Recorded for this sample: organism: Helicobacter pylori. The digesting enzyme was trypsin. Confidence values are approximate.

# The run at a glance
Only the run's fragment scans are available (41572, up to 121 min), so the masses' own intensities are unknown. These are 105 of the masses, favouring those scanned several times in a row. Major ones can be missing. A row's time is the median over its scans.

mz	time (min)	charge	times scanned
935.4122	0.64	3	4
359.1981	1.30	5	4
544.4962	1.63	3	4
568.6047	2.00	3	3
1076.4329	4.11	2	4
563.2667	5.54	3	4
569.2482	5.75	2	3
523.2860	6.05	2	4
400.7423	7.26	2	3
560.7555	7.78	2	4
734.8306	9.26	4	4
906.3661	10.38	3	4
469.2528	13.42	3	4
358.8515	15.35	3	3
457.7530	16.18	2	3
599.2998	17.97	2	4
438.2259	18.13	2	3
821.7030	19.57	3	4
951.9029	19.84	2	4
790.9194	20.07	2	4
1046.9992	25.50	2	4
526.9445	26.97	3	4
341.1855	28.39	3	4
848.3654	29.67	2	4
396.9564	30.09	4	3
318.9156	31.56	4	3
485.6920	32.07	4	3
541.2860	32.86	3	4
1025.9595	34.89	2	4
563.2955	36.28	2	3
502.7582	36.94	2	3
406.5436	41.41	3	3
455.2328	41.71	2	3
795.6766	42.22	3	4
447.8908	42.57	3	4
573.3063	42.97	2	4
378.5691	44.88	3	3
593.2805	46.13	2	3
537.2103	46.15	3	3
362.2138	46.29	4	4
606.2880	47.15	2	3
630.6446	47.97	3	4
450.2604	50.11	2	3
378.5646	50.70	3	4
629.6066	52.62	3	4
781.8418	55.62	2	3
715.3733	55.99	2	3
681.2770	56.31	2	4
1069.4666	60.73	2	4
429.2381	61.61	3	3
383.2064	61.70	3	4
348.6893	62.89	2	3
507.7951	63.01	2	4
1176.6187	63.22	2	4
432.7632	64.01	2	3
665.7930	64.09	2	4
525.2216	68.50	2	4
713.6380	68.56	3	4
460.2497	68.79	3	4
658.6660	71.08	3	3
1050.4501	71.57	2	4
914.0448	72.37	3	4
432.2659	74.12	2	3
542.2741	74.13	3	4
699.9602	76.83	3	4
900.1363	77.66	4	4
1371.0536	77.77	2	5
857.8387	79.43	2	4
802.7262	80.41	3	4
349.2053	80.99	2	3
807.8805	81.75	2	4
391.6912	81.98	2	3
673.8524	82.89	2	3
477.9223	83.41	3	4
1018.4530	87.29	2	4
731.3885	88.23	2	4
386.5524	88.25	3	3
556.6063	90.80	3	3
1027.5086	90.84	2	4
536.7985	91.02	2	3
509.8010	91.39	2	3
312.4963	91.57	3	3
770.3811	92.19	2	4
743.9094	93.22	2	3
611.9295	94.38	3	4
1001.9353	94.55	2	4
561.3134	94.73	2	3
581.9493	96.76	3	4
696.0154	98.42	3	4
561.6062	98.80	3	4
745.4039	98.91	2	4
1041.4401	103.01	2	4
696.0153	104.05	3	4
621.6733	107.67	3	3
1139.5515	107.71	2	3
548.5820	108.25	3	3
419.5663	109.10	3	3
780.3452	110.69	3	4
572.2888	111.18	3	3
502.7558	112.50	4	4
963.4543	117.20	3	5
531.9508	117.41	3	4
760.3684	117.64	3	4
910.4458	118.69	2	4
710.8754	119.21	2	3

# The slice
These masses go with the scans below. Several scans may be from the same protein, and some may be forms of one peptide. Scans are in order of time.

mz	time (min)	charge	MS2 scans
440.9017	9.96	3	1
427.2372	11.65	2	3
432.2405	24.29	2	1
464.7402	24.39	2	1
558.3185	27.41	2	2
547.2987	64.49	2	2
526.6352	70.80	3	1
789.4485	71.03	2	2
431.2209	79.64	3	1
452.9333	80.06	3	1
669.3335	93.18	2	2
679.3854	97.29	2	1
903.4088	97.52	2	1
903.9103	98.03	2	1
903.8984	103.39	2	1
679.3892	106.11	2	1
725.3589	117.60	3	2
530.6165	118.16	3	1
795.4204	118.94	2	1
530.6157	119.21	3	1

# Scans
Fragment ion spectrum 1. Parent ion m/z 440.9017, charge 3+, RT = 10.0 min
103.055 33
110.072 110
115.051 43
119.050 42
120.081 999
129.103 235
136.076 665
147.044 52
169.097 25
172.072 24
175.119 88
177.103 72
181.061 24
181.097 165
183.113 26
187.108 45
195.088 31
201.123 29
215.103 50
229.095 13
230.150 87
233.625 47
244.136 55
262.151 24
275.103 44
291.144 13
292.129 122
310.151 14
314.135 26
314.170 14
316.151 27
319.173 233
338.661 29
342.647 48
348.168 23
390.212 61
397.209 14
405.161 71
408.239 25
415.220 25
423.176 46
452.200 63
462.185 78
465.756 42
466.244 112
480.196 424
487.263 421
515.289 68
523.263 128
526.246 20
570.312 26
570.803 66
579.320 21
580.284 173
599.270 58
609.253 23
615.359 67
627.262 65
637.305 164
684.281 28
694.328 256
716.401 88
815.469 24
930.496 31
Peptide: YQVDVTKPAGSR - 99%
From: Bifunctional metallophosphatase/5'-nucleotidase (F7218_01840, A0A7K1NYW2)
Fragment assignments:
136.076: immonium Y
487.263: y(5)
319.173: y(3)
292.129: b(2)
466.244: b(8)^2
716.401: y(7)
175.119: y(1)
515.289: y(10)^2
615.359: y(6)
570.803: y(11)-NH3^2
390.212: y(4)
244.136: y(5)^2
275.103: b(2)-NH3
465.756: y(9)^2
930.496: y(9)
316.151: internal DVT
570.312: y(11)-H2O^2
408.239: y(8)^2
415.220: internal VDVT
262.151: y(2)
815.469: y(8)
579.320: y(11)^2
314.170: internal VDV
Apparently also in the isolation window: HGGGGGGFGGGGFGSR (3+), giving b(2) 195.088, b(6) 423.176, b(7) 480.196, y(5) 523.263, y(6) 580.284, b(8) 627.262, y(7) 637.305, b(9) 684.281, y(8) 694.328

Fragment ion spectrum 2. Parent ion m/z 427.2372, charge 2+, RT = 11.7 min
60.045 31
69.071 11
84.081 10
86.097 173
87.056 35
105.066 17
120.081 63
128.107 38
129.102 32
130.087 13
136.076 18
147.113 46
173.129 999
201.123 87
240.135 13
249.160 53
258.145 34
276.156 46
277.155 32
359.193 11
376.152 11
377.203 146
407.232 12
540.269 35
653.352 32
Peptide: SILYTEK - 99%
From: Large ribosomal subunit protein uL23 (rplW, P66119)
Fragment assignments:
173.129: a(2)
86.097: immonium L/I
377.203: y(3)
201.123: b(2)
249.160: internal LY-CO
147.113: y(1)
276.156: y(2)
540.269: y(4)
258.145: y(2)-H2O
653.352: y(5)
277.155: internal LY
129.102: y(1)-H2O
60.045: a(1)
136.076: immonium Y
130.087: y(1)-NH3
359.193: y(3)-H2O
84.081: immonium K-NH3

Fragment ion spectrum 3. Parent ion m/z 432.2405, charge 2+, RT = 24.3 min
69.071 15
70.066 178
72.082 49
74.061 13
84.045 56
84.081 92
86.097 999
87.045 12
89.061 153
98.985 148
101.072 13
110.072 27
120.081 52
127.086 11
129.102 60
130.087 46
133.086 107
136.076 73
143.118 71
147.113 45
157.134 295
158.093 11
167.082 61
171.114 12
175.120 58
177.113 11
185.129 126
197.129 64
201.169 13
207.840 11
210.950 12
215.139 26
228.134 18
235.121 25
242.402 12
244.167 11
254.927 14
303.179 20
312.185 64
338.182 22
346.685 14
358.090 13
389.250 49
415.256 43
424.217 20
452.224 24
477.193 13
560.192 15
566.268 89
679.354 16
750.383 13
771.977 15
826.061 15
Peptide: LAINNYR - 99%
From: Bifunctional metallophosphatase/5'-nucleotidase (F7218_01840, A0A7K1NYW2)
Fragment assignments:
86.097: immonium L/I
157.134: a(2)
185.129: b(2)
566.268: y(4)
136.076: immonium Y
175.120: y(1)
452.224: y(3)
338.182: y(2)
228.134: internal IN
679.354: y(5)
750.383: y(6)
158.093: y(1)-NH3

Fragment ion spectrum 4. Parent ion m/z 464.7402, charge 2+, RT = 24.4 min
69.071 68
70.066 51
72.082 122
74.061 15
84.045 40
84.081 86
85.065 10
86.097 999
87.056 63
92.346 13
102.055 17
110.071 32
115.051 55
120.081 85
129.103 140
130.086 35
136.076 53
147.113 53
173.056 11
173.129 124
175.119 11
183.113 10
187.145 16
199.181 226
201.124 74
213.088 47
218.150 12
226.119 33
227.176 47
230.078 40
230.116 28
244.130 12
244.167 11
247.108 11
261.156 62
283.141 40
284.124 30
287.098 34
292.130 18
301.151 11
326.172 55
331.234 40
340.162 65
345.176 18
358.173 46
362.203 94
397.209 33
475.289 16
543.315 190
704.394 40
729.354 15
Peptide: GGDGVPDLAK - 99%
From: Bifunctional metallophosphatase/5'-nucleotidase (F7218_01840, A0A7K1NYW2)
Fragment assignments:
86.097: immonium L/I
543.315: y(5)
129.103: y(1)-H2O
72.082: immonium V
84.081: immonium K-NH3
201.124: y(2)-NH3
87.056: a(2)
115.051: b(2)
326.172: internal PDL
147.113: y(1)
70.066: immonium P
213.088: internal PD
230.078: b(3)
331.234: y(3)
130.086: y(1)-NH3
287.098: b(4)
397.209: internal PDLA
218.150: y(2)
173.056: internal GD

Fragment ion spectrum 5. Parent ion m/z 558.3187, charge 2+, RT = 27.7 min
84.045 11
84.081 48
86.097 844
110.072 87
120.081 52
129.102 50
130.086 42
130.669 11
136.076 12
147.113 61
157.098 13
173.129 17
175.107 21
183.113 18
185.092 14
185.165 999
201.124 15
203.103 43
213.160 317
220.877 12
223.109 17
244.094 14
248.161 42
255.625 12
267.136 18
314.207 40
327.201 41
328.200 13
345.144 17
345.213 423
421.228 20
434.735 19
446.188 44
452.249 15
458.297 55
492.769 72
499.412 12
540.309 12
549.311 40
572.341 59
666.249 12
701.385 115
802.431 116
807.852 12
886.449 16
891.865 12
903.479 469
Peptide: IVTTENLPTK - 99%
From: Bifunctional metallophosphatase/5'-nucleotidase (F7218_01840, A0A7K1NYW2)
Fragment assignments:
185.165: a(2)
86.097: immonium L/I
903.479: y(8)
345.213: y(3)
213.160: b(2)
802.431: y(7)
701.385: y(6)
492.769: y(9)-H2O^2
147.113: y(1)
572.341: y(5)
458.297: y(4)
129.102: y(1)-H2O
84.081: immonium K-NH3
446.188: internal TTEN
203.103: internal TT
248.161: y(2)
130.086: y(1)-NH3
327.201: y(3)-H2O
314.207: b(3)
549.311: p-H2O^2
175.107: internal TT-CO
183.113: internal VT-H2O
173.129: internal VT-CO
886.449: y(8)-NH3
201.124: internal VT
185.092: internal TT-H2O
244.094: internal EN
84.045: immonium E-H2O

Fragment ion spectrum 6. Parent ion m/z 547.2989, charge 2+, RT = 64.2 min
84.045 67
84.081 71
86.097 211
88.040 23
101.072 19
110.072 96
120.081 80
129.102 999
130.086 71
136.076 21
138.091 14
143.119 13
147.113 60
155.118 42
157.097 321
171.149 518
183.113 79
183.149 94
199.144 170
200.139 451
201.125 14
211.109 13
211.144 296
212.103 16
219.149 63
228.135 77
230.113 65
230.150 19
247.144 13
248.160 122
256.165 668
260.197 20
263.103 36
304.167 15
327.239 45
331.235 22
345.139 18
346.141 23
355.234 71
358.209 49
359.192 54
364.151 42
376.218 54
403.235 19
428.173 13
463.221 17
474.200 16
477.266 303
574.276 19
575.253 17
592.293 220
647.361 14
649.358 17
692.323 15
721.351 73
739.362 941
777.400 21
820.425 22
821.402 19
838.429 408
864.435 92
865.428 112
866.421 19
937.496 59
Peptide: GVVVFDTQTK - 99%
From: a variant or close relative of Bifunctional metallophosphatase/5'-nucleotidase (F7218_01840, A0A7K1NYW2)
Fragment assignments:
129.102: a(2)
739.362: y(6)
256.165: b(3)
171.149: internal VV-CO
838.429: y(7)
157.097: b(2)
477.266: y(4)
592.293: y(5)
199.144: internal VV
248.160: y(2)
120.081: immonium F
721.351: y(6)-H2O
355.234: b(4)
130.086: y(1)-NH3
84.081: immonium K-NH3
84.045: immonium Q-NH3
230.113: internal TQ
219.149: internal VF-CO
147.113: y(1)
937.496: y(8)
376.218: y(3)
359.192: y(3)-NH3
358.209: y(3)-H2O
327.239: a(4)
364.151: internal FDT
263.103: internal FD
88.040: immonium D
346.141: internal FDT-H2O
820.425: y(7)-H2O
101.072: immonium Q
230.150: y(2)-H2O
821.402: y(7)-NH3
345.139: internal DTQ
463.221: internal VFDT
212.103: internal TQ-H2O
247.144: internal VF

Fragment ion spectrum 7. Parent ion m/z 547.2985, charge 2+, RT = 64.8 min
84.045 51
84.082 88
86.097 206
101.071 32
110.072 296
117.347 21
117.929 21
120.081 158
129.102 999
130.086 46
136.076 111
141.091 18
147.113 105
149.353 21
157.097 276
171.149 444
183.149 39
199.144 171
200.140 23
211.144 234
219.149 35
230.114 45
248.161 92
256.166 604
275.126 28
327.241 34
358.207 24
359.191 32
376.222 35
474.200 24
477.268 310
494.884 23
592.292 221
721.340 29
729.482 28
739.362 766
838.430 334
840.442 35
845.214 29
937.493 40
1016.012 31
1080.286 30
Same precursor as scan 6. Recurring here: scan 6's y(1), y(2), y(3), y(4), y(5), y(6), y(7) and y(8).
Peptide: GVVVFDTQTK - 99%
From: a variant or close relative of Bifunctional metallophosphatase/5'-nucleotidase (F7218_01840, A0A7K1NYW2)
Fragment assignments:
129.102: a(2)
739.362: y(6)
256.166: b(3)
171.149: internal VV-CO
838.430: y(7)
477.268: y(4)
157.097: b(2)
592.292: y(5)
199.144: internal VV
120.081: immonium F
147.113: y(1)
248.161: y(2)
84.082: immonium K-NH3
84.045: immonium Q-NH3
130.086: y(1)-NH3
230.114: internal TQ
937.493: y(8)
376.222: y(3)
359.191: y(3)-NH3
101.071: immonium Q
358.207: y(3)-H2O

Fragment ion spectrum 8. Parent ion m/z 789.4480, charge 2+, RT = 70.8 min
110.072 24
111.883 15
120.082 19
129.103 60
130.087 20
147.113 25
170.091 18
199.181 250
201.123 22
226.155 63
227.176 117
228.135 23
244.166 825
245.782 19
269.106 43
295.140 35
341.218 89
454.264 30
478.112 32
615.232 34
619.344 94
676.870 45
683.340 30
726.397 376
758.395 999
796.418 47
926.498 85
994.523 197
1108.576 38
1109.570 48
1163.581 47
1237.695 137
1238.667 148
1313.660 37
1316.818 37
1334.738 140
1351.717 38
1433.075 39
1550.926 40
Peptide: IINPTINDKPIDPK - 90%
From: Bifunctional metallophosphatase/5'-nucleotidase (F7218_01840, A0A7K1NYW2)
Fragment assignments:
244.166: y(2)
199.181: a(2)
1334.738: b(12)
1237.695: y(11)
227.176: b(2)
619.344: y(11)^2
341.218: b(3)
926.498: y(8)
226.155: y(2)-H2O
129.103: y(1)-H2O
1351.717: y(12)
454.264: y(4)-H2O
147.113: y(1)
228.135: internal IN
130.087: y(1)-NH3

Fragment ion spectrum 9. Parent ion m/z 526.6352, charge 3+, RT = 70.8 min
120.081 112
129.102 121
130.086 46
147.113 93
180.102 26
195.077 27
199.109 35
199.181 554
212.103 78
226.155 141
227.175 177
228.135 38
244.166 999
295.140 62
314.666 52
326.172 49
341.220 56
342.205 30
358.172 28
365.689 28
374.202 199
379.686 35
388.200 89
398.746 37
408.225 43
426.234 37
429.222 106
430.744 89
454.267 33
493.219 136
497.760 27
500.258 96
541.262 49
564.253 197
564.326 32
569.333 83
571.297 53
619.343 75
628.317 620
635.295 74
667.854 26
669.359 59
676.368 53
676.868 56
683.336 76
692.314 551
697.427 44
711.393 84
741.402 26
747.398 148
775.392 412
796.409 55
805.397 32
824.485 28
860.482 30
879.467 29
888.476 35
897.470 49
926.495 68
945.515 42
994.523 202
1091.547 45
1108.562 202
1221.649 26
Same neutral mass as scan 8, at another charge and at about the same time. The peaks in common include that scan's b(2), b(3), y(1), y(2), y(8) and y(11)^2.
Peptide: IINPTINDKPIDPK - 99%
From: Bifunctional metallophosphatase/5'-nucleotidase (F7218_01840, A0A7K1NYW2)
Fragment assignments:
244.166: y(2)
199.181: a(2)
227.175: b(2)
226.155: y(2)-H2O
129.102: y(1)-H2O
147.113: y(1)
569.333: y(5)
619.343: y(11)^2
926.495: y(8)
669.359: internal PTINDK
676.868: y(12)^2 iso1
341.220: b(3)
676.368: y(12)^2
326.172: internal PID
541.262: internal PTIND
130.086: y(1)-NH3
697.427: y(6)
426.234: internal INPT
454.267: y(4)-H2O
358.172: internal NDK
667.854: y(12)-NH3^2
180.102: y(3)^2
Apparently also in the isolation window: LM(ox)RPNFIGAAGM(ox)NR (3+), giving y(4) 493.219, y(5) 564.253, y(6) 635.295, y(7) 692.314, b(6) 775.392, y(8) 805.397, b(7) 888.476

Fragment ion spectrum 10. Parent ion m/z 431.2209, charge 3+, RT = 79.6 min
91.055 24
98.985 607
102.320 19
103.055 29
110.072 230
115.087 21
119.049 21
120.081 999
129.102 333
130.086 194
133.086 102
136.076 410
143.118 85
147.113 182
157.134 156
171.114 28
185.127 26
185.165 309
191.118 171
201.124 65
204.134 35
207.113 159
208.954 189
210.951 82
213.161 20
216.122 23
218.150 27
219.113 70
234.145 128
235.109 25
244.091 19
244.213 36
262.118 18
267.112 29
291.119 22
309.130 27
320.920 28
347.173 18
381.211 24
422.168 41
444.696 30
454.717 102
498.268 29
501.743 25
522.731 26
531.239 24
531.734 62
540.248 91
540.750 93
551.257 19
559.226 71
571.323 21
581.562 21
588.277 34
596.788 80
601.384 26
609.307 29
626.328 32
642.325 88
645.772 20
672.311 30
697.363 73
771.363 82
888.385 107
Peptide: VLGNHEFNFSK - 99%
From: Bifunctional metallophosphatase/5'-nucleotidase (F7218_01840, A0A7K1NYW2)
Fragment assignments:
120.081: immonium F
129.102: y(1)-H2O
185.165: a(2)
110.072: immonium H
130.086: y(1)-NH3
147.113: y(1)
207.113: internal FS-CO
234.145: y(2)
454.717: y(7)^2
540.750: y(9)^2 iso1
540.248: y(9)^2
642.325: y(5)
143.118: internal LG-CO
771.363: y(6)
596.788: y(10)^2
531.734: y(9)-NH3^2
588.277: y(10)-NH3^2
171.114: internal LG
309.130: internal GNH
235.109: internal FS
381.211: y(3)
531.239: y(9)-H2O^2
213.161: b(2)
262.118: internal FN

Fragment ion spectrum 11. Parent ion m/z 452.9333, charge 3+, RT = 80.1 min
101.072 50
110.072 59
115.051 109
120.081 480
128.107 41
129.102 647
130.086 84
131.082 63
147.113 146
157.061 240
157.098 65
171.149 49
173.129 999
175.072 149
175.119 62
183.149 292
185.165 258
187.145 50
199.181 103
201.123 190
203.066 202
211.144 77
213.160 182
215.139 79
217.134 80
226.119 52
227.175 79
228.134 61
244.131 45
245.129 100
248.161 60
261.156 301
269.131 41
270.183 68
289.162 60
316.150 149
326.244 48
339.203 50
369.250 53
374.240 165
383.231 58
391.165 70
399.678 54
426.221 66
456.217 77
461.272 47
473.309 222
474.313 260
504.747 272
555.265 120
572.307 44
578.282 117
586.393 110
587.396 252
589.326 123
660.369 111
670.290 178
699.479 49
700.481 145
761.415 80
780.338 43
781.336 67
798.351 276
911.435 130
Peptide: GVLVVQTAQNVTK - 99%
From: Large ribosomal subunit protein uL23 (rplW, P66119)
Fragment assignments:
129.102: a(2)
147.113: y(1)
589.326: y(5)
660.369: y(6)
130.086: y(1)-NH3
761.415: y(7)
270.183: b(3)
157.098: b(2)
248.161: y(2)
369.250: b(4)
101.072: immonium Q
461.272: y(4)
572.307: y(5)-NH3
Apparently also in the isolation window: SIFPIQDEHNR (3+), giving y(1) 175.119, b(2) 201.123, y(2) 289.162, y(3) 426.221, y(4) 555.265, y(5) 670.290, y(6) 798.351, y(7) 911.435

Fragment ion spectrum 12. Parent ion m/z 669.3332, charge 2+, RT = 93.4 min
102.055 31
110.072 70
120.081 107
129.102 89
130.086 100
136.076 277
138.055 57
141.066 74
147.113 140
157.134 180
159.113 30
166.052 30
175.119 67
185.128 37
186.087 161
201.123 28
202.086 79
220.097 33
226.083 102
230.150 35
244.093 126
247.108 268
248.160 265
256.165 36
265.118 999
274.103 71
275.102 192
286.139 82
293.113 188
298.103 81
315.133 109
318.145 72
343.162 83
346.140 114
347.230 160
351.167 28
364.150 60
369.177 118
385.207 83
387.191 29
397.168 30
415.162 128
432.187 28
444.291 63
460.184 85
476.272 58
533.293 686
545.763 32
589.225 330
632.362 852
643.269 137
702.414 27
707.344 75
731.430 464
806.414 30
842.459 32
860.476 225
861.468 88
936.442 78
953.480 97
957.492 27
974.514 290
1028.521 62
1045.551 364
Peptide: EYANEVVGEVTK - 99%
From: Bifunctional metallophosphatase/5'-nucleotidase (F7218_01840, A0A7K1NYW2)
Fragment assignments:
265.118: a(2)
632.362: y(6)
533.293: y(5)
731.430: y(7)
1045.551: y(10)
589.225: b(5)-H2O
974.514: y(9)
136.076: immonium Y
248.160: y(2)
860.476: y(8)
275.102: b(2)-H2O
293.113: b(2)
186.087: internal AN
347.230: y(3)
147.113: y(1)
244.093: internal NE
346.140: b(3)-H2O
226.083: internal NE-H2O
130.086: y(1)-NH3
129.102: y(1)-H2O
460.184: b(4)-H2O
343.162: internal NEV
385.207: internal EVVG
286.139: internal VGE
1028.521: y(10)-NH3
364.150: b(3)
476.272: y(4)
256.165: internal VVG
230.150: y(2)-H2O
842.459: y(8)-H2O
102.055: a(1)
201.123: internal VT
957.492: y(9)-NH3

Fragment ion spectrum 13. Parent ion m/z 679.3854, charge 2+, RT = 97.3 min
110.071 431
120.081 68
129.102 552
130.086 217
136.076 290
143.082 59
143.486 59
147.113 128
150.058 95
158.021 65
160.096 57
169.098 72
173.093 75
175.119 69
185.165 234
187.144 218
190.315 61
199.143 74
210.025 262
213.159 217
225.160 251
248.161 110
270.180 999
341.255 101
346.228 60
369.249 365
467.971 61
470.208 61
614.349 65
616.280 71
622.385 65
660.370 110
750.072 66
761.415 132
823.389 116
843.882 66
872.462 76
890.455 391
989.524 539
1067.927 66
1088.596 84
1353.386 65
Against scan 11, the neutral mass is about 0.98 Da heavier. Shared peaks include that scan's b(3), b(4), y(1), y(2), y(6) and y(7).
Peptide: GVLVVQ(deam)TAQNVTK - 99%
From: Large ribosomal subunit protein uL23 (rplW, P66119)
Fragment assignments:
270.180: b(3)
129.102: a(2)
989.524: y(9)
890.455: y(8)
369.249: b(4)
185.165: internal VL-CO
130.086: y(1)-NH3
213.159: internal VL
761.415: y(7)
147.113: y(1)
660.370: y(6)
248.161: y(2)
341.255: a(4)
1088.596: y(10)
173.093: internal TA
199.143: internal VV

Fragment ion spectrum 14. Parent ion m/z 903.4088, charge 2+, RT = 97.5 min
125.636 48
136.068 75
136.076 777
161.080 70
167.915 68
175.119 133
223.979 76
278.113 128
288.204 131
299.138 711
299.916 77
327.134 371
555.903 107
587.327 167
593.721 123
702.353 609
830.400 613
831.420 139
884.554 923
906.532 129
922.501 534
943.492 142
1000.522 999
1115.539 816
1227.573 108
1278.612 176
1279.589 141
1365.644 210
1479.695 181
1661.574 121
Peptide: YYNSYDGLQDNGQIR - 99%
From: Bifunctional metallophosphatase/5'-nucleotidase (F7218_01840, A0A7K1NYW2)
Fragment assignments:
1000.522: y(9)
1115.539: y(10)
136.076: immonium Y
299.138: a(2)
830.400: y(7)
702.353: y(6)
327.134: b(2)
1365.644: y(12)
1479.695: y(13)
1278.612: y(11)
587.327: y(5)
943.492: y(8)
175.119: y(1)
288.204: y(2)
278.113: internal YN

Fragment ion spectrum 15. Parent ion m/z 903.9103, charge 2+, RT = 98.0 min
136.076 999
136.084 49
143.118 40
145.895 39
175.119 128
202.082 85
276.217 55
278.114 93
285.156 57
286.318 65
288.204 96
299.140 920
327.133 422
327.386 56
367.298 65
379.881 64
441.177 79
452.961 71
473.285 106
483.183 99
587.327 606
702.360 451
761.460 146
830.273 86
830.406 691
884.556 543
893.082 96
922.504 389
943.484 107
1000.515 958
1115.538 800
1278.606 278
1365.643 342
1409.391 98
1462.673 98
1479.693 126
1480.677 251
Peptide: YYNSYDGLQDNGQIR via the M+1 peak - 99%
From: Bifunctional metallophosphatase/5'-nucleotidase (F7218_01840, A0A7K1NYW2)
Fragment assignments:
136.076: immonium Y
1000.515: y(9)
299.140: a(2)
1115.538: y(10)
830.406: y(7)
587.327: y(5)
702.360: y(6)
327.133: b(2)
1365.643: y(12)
1278.606: y(11)
175.119: y(1)
1479.693: y(13)
943.484: y(8)
473.285: y(4)
1462.673: y(13)-NH3
288.204: y(2)
278.114: internal YN
202.082: internal NS
441.177: b(3)

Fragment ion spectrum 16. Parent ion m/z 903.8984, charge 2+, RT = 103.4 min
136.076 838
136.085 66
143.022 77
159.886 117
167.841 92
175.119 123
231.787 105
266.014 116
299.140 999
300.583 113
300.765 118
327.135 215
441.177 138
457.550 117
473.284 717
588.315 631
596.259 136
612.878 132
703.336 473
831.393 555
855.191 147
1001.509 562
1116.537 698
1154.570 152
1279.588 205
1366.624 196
Relative to scan 14, this peptide measures about 0.98 Da heavier. The peaks in common include that scan's b(2) and y(1). Moved by the same mass: that scan's y(5) to 588.315, y(6) to 703.336, y(7) to 831.393, y(9) to 1001.509, y(10) to 1116.537.
Peptide: YYNSYDGLQDN(deam)GQIR - 99%
From: Bifunctional metallophosphatase/5'-nucleotidase (F7218_01840, A0A7K1NYW2)
Fragment assignments:
299.140: a(2)
136.076: immonium Y
473.284: y(4)
1116.537: y(10)
588.315: y(5)
1001.509: y(9)
831.393: y(7)
703.336: y(6)
327.135: b(2)
1279.588: y(11)
1366.624: y(12)
441.177: b(3)
175.119: y(1)

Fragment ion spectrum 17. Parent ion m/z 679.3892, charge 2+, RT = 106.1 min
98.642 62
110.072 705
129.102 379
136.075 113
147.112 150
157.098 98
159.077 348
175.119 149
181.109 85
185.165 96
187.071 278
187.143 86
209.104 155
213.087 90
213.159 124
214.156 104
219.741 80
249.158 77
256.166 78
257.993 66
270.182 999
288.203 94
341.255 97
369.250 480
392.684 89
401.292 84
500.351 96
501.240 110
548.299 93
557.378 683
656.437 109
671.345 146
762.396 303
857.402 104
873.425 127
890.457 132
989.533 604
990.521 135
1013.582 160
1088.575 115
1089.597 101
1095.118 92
Same precursor as scan 13, but 9 min later. A modification may sit on another residue here, which would move the fragments between the two sites. Recurring here: scan 13's b(3), b(4), y(1), y(8) and y(9).
Peptide: GVLVVQTAQN(deam)VTK - 70%; or GVLVVQTAQ(deam)NVTK - 25%
Too few site-determining ions to place the modification firmly.
From: Large ribosomal subunit protein uL23 (rplW, P66119)
Fragment assignments for the first candidate:
270.182: b(3)
989.533: y(9)
369.250: b(4)
129.102: a(2)
762.396: y(7)
147.112: y(1)
890.457: y(8)
873.425: y(8)-NH3
213.159: internal VL
157.098: b(2)
341.255: a(4)
185.165: internal VL-CO

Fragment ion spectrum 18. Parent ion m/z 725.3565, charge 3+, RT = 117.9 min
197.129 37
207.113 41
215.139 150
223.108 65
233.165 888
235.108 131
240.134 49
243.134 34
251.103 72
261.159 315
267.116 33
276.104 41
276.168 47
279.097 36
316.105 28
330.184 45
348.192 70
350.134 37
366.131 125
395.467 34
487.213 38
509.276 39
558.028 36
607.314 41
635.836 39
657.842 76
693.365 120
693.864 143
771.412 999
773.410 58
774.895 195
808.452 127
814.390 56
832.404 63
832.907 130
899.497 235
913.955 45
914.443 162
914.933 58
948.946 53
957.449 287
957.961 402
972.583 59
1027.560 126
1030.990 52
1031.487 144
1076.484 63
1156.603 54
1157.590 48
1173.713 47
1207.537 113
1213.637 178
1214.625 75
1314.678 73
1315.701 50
Peptide: LFSYDYATGEQKPNNGLTR - 99%
From: a variant or close relative of Bifunctional metallophosphatase/5'-nucleotidase (F7218_01840, A0A7K1NYW2)
Fragment assignments:
771.412: y(7)
233.165: a(2)
261.159: b(2)
957.449: y(17)^2
899.497: y(8)
774.895: y(14)^2
1213.637: y(11)
215.139: internal LT
693.864: y(13)^2 iso1
235.108: internal FS
1027.560: y(9)
366.131: internal SYD
693.365: y(13)^2
657.842: y(12)^2
1314.678: y(12)
251.103: internal SY
348.192: b(3)
223.108: internal SY-CO
832.404: y(15)^2
1156.603: y(10)
948.946: y(17)-NH3^2
1030.990: y(18)^2
276.168: y(2)
913.955: y(16)^2
330.184: b(3)-H2O
207.113: internal FS-CO
607.314: y(11)^2
350.134: internal DYA
197.129: internal LT-H2O
279.097: internal YD

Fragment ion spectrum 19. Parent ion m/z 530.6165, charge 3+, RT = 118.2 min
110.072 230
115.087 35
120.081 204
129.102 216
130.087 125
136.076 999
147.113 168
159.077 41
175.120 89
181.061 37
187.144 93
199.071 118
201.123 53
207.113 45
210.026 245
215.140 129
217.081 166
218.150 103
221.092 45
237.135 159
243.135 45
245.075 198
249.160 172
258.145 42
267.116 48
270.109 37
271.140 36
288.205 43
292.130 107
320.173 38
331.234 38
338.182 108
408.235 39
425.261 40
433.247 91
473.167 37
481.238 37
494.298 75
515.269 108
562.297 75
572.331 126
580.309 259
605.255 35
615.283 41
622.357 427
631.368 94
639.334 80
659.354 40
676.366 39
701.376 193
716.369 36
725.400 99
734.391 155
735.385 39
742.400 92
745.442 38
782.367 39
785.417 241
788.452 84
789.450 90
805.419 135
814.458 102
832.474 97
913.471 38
Peptide: VHTIEPGAYGAYLAK - 99%
From: Bifunctional metallophosphatase/5'-nucleotidase (F7218_01840, A0A7K1NYW2)
Fragment assignments:
136.076: immonium Y
622.357: y(6)
580.309: b(5)
785.417: y(7)
110.072: immonium H
129.102: y(1)-H2O
147.113: y(1)
237.135: b(2)
805.419: b(8)
215.140: internal TI
130.087: y(1)-NH3
338.182: b(3)
292.130: internal GAY
218.150: y(2)
187.144: internal TI-CO
494.298: y(4)
562.297: b(5)-H2O
201.123: y(2)-NH3
243.135: internal IE
221.092: internal YG
659.354: b(6)-H2O
320.173: b(3)-H2O
913.471: y(9)
331.234: y(3)
481.238: internal HTIE
716.369: b(7)-H2O

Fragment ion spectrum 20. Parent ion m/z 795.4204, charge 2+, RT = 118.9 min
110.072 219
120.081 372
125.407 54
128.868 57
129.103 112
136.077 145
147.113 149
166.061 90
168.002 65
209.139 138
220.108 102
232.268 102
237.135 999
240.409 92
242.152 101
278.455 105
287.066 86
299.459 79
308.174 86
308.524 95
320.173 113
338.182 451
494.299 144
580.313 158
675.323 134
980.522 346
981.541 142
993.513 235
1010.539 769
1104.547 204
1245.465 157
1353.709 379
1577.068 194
The same neutral mass as scan 19, at another charge. Recurring here: scan 19's b(2), b(3), b(5), y(1) and y(4).
Peptide: VHTIEPGAYGAYLAK - 90%
From: Bifunctional metallophosphatase/5'-nucleotidase (F7218_01840, A0A7K1NYW2)
Fragment assignments:
237.135: b(2)
1010.539: y(10)
338.182: b(3)
1353.709: y(13)
993.513: y(10)-NH3
110.072: immonium H
580.313: b(5)
147.113: y(1)
136.077: immonium Y
494.299: y(4)
209.139: a(2)
320.173: b(3)-H2O
129.103: y(1)-H2O

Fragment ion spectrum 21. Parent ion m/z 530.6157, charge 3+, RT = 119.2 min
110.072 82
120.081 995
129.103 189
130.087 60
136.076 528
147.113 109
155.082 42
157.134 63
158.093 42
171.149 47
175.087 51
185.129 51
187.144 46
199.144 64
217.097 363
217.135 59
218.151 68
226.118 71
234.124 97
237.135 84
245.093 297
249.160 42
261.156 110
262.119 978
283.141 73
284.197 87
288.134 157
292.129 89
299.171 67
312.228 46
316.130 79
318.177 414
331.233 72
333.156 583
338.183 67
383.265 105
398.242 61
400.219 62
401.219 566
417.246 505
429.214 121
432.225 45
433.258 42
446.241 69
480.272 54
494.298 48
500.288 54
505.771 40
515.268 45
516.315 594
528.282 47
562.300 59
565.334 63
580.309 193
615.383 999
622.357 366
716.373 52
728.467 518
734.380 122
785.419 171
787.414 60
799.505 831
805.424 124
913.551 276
Same neutral mass as scan 20, in a different charge state and at about the same time. The peaks in common include scan 20's b(2), b(3), b(5), y(1) and y(4).
Peptide: VHTIEPGAYGAYLAK - 99%
From: Bifunctional metallophosphatase/5'-nucleotidase (F7218_01840, A0A7K1NYW2)
Fragment assignments:
136.076: immonium Y
622.357: y(6)
580.309: b(5)
129.103: y(1)-H2O
785.419: y(7)
805.424: b(8)
734.380: b(7)
147.113: y(1)
237.135: b(2)
110.072: immonium H
331.233: y(3)
218.151: y(2)
338.183: b(3)
565.334: y(5)
787.414: b(8)-H2O
130.087: y(1)-NH3
562.300: b(5)-H2O
716.373: b(7)-H2O
494.298: y(4)
433.258: b(4)-H2O
505.771: y(10)^2

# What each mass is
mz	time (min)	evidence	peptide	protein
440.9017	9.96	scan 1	YQVDVTKPAGSR	Bifunctional metallophosphatase/5'-nucleotidase (A0A7K1NYW2)
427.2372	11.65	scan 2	SILYTEK	rplW
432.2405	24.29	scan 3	LAINNYR	Bifunctional metallophosphatase/5'-nucleotidase (A0A7K1NYW2)
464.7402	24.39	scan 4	GGDGVPDLAK	Bifunctional metallophosphatase/5'-nucleotidase (A0A7K1NYW2)
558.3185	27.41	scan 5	IVTTENLPTK	Bifunctional metallophosphatase/5'-nucleotidase (A0A7K1NYW2)
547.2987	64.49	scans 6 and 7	GVVVFDTQTK	a variant or close relative of Bifunctional metallophosphatase/5'-nucleotidase (A0A7K1NYW2)
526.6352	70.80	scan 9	IINPTINDKPIDPK	Bifunctional metallophosphatase/5'-nucleotidase (A0A7K1NYW2)
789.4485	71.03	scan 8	IINPTINDKPIDPK	Bifunctional metallophosphatase/5'-nucleotidase (A0A7K1NYW2)
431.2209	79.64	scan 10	VLGNHEFNFSK	Bifunctional metallophosphatase/5'-nucleotidase (A0A7K1NYW2)
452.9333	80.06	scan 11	GVLVVQTAQNVTK	rplW
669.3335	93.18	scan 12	EYANEVVGEVTK	Bifunctional metallophosphatase/5'-nucleotidase (A0A7K1NYW2)
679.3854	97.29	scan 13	GVLVVQ(deam)TAQNVTK	rplW
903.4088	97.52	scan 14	YYNSYDGLQDNGQIR	Bifunctional metallophosphatase/5'-nucleotidase (A0A7K1NYW2)
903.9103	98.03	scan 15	YYNSYDGLQDNGQIR via the M+1 peak	Bifunctional metallophosphatase/5'-nucleotidase (A0A7K1NYW2)
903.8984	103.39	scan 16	YYNSYDGLQDN(deam)GQIR	Bifunctional metallophosphatase/5'-nucleotidase (A0A7K1NYW2)
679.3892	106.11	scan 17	GVLVVQTAQN(deam)VTK (site uncertain)	rplW
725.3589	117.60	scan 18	LFSYDYATGEQKPNNGLTR	a variant or close relative of Bifunctional metallophosphatase/5'-nucleotidase (A0A7K1NYW2)
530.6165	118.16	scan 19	VHTIEPGAYGAYLAK	Bifunctional metallophosphatase/5'-nucleotidase (A0A7K1NYW2)
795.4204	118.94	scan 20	VHTIEPGAYGAYLAK	Bifunctional metallophosphatase/5'-nucleotidase (A0A7K1NYW2)
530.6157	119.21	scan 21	VHTIEPGAYGAYLAK	Bifunctional metallophosphatase/5'-nucleotidase (A0A7K1NYW2)

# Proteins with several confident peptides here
- Scans 1, 3, 4, 5, 6, 7, 8, 9, 10, 12, 14, 15, 16, 18, 19, 20 and 21: 11 peptides of Bifunctional metallophosphatase/5'-nucleotidase (F7218_01840, A0A7K1NYW2) or of its close relatives.
- Scans 2, 11, 13 and 17: 2 peptides of Large ribosomal subunit protein uL23 (rplW, P66119). These scans cover residues 9-15 and 23-35 of its 93 residues.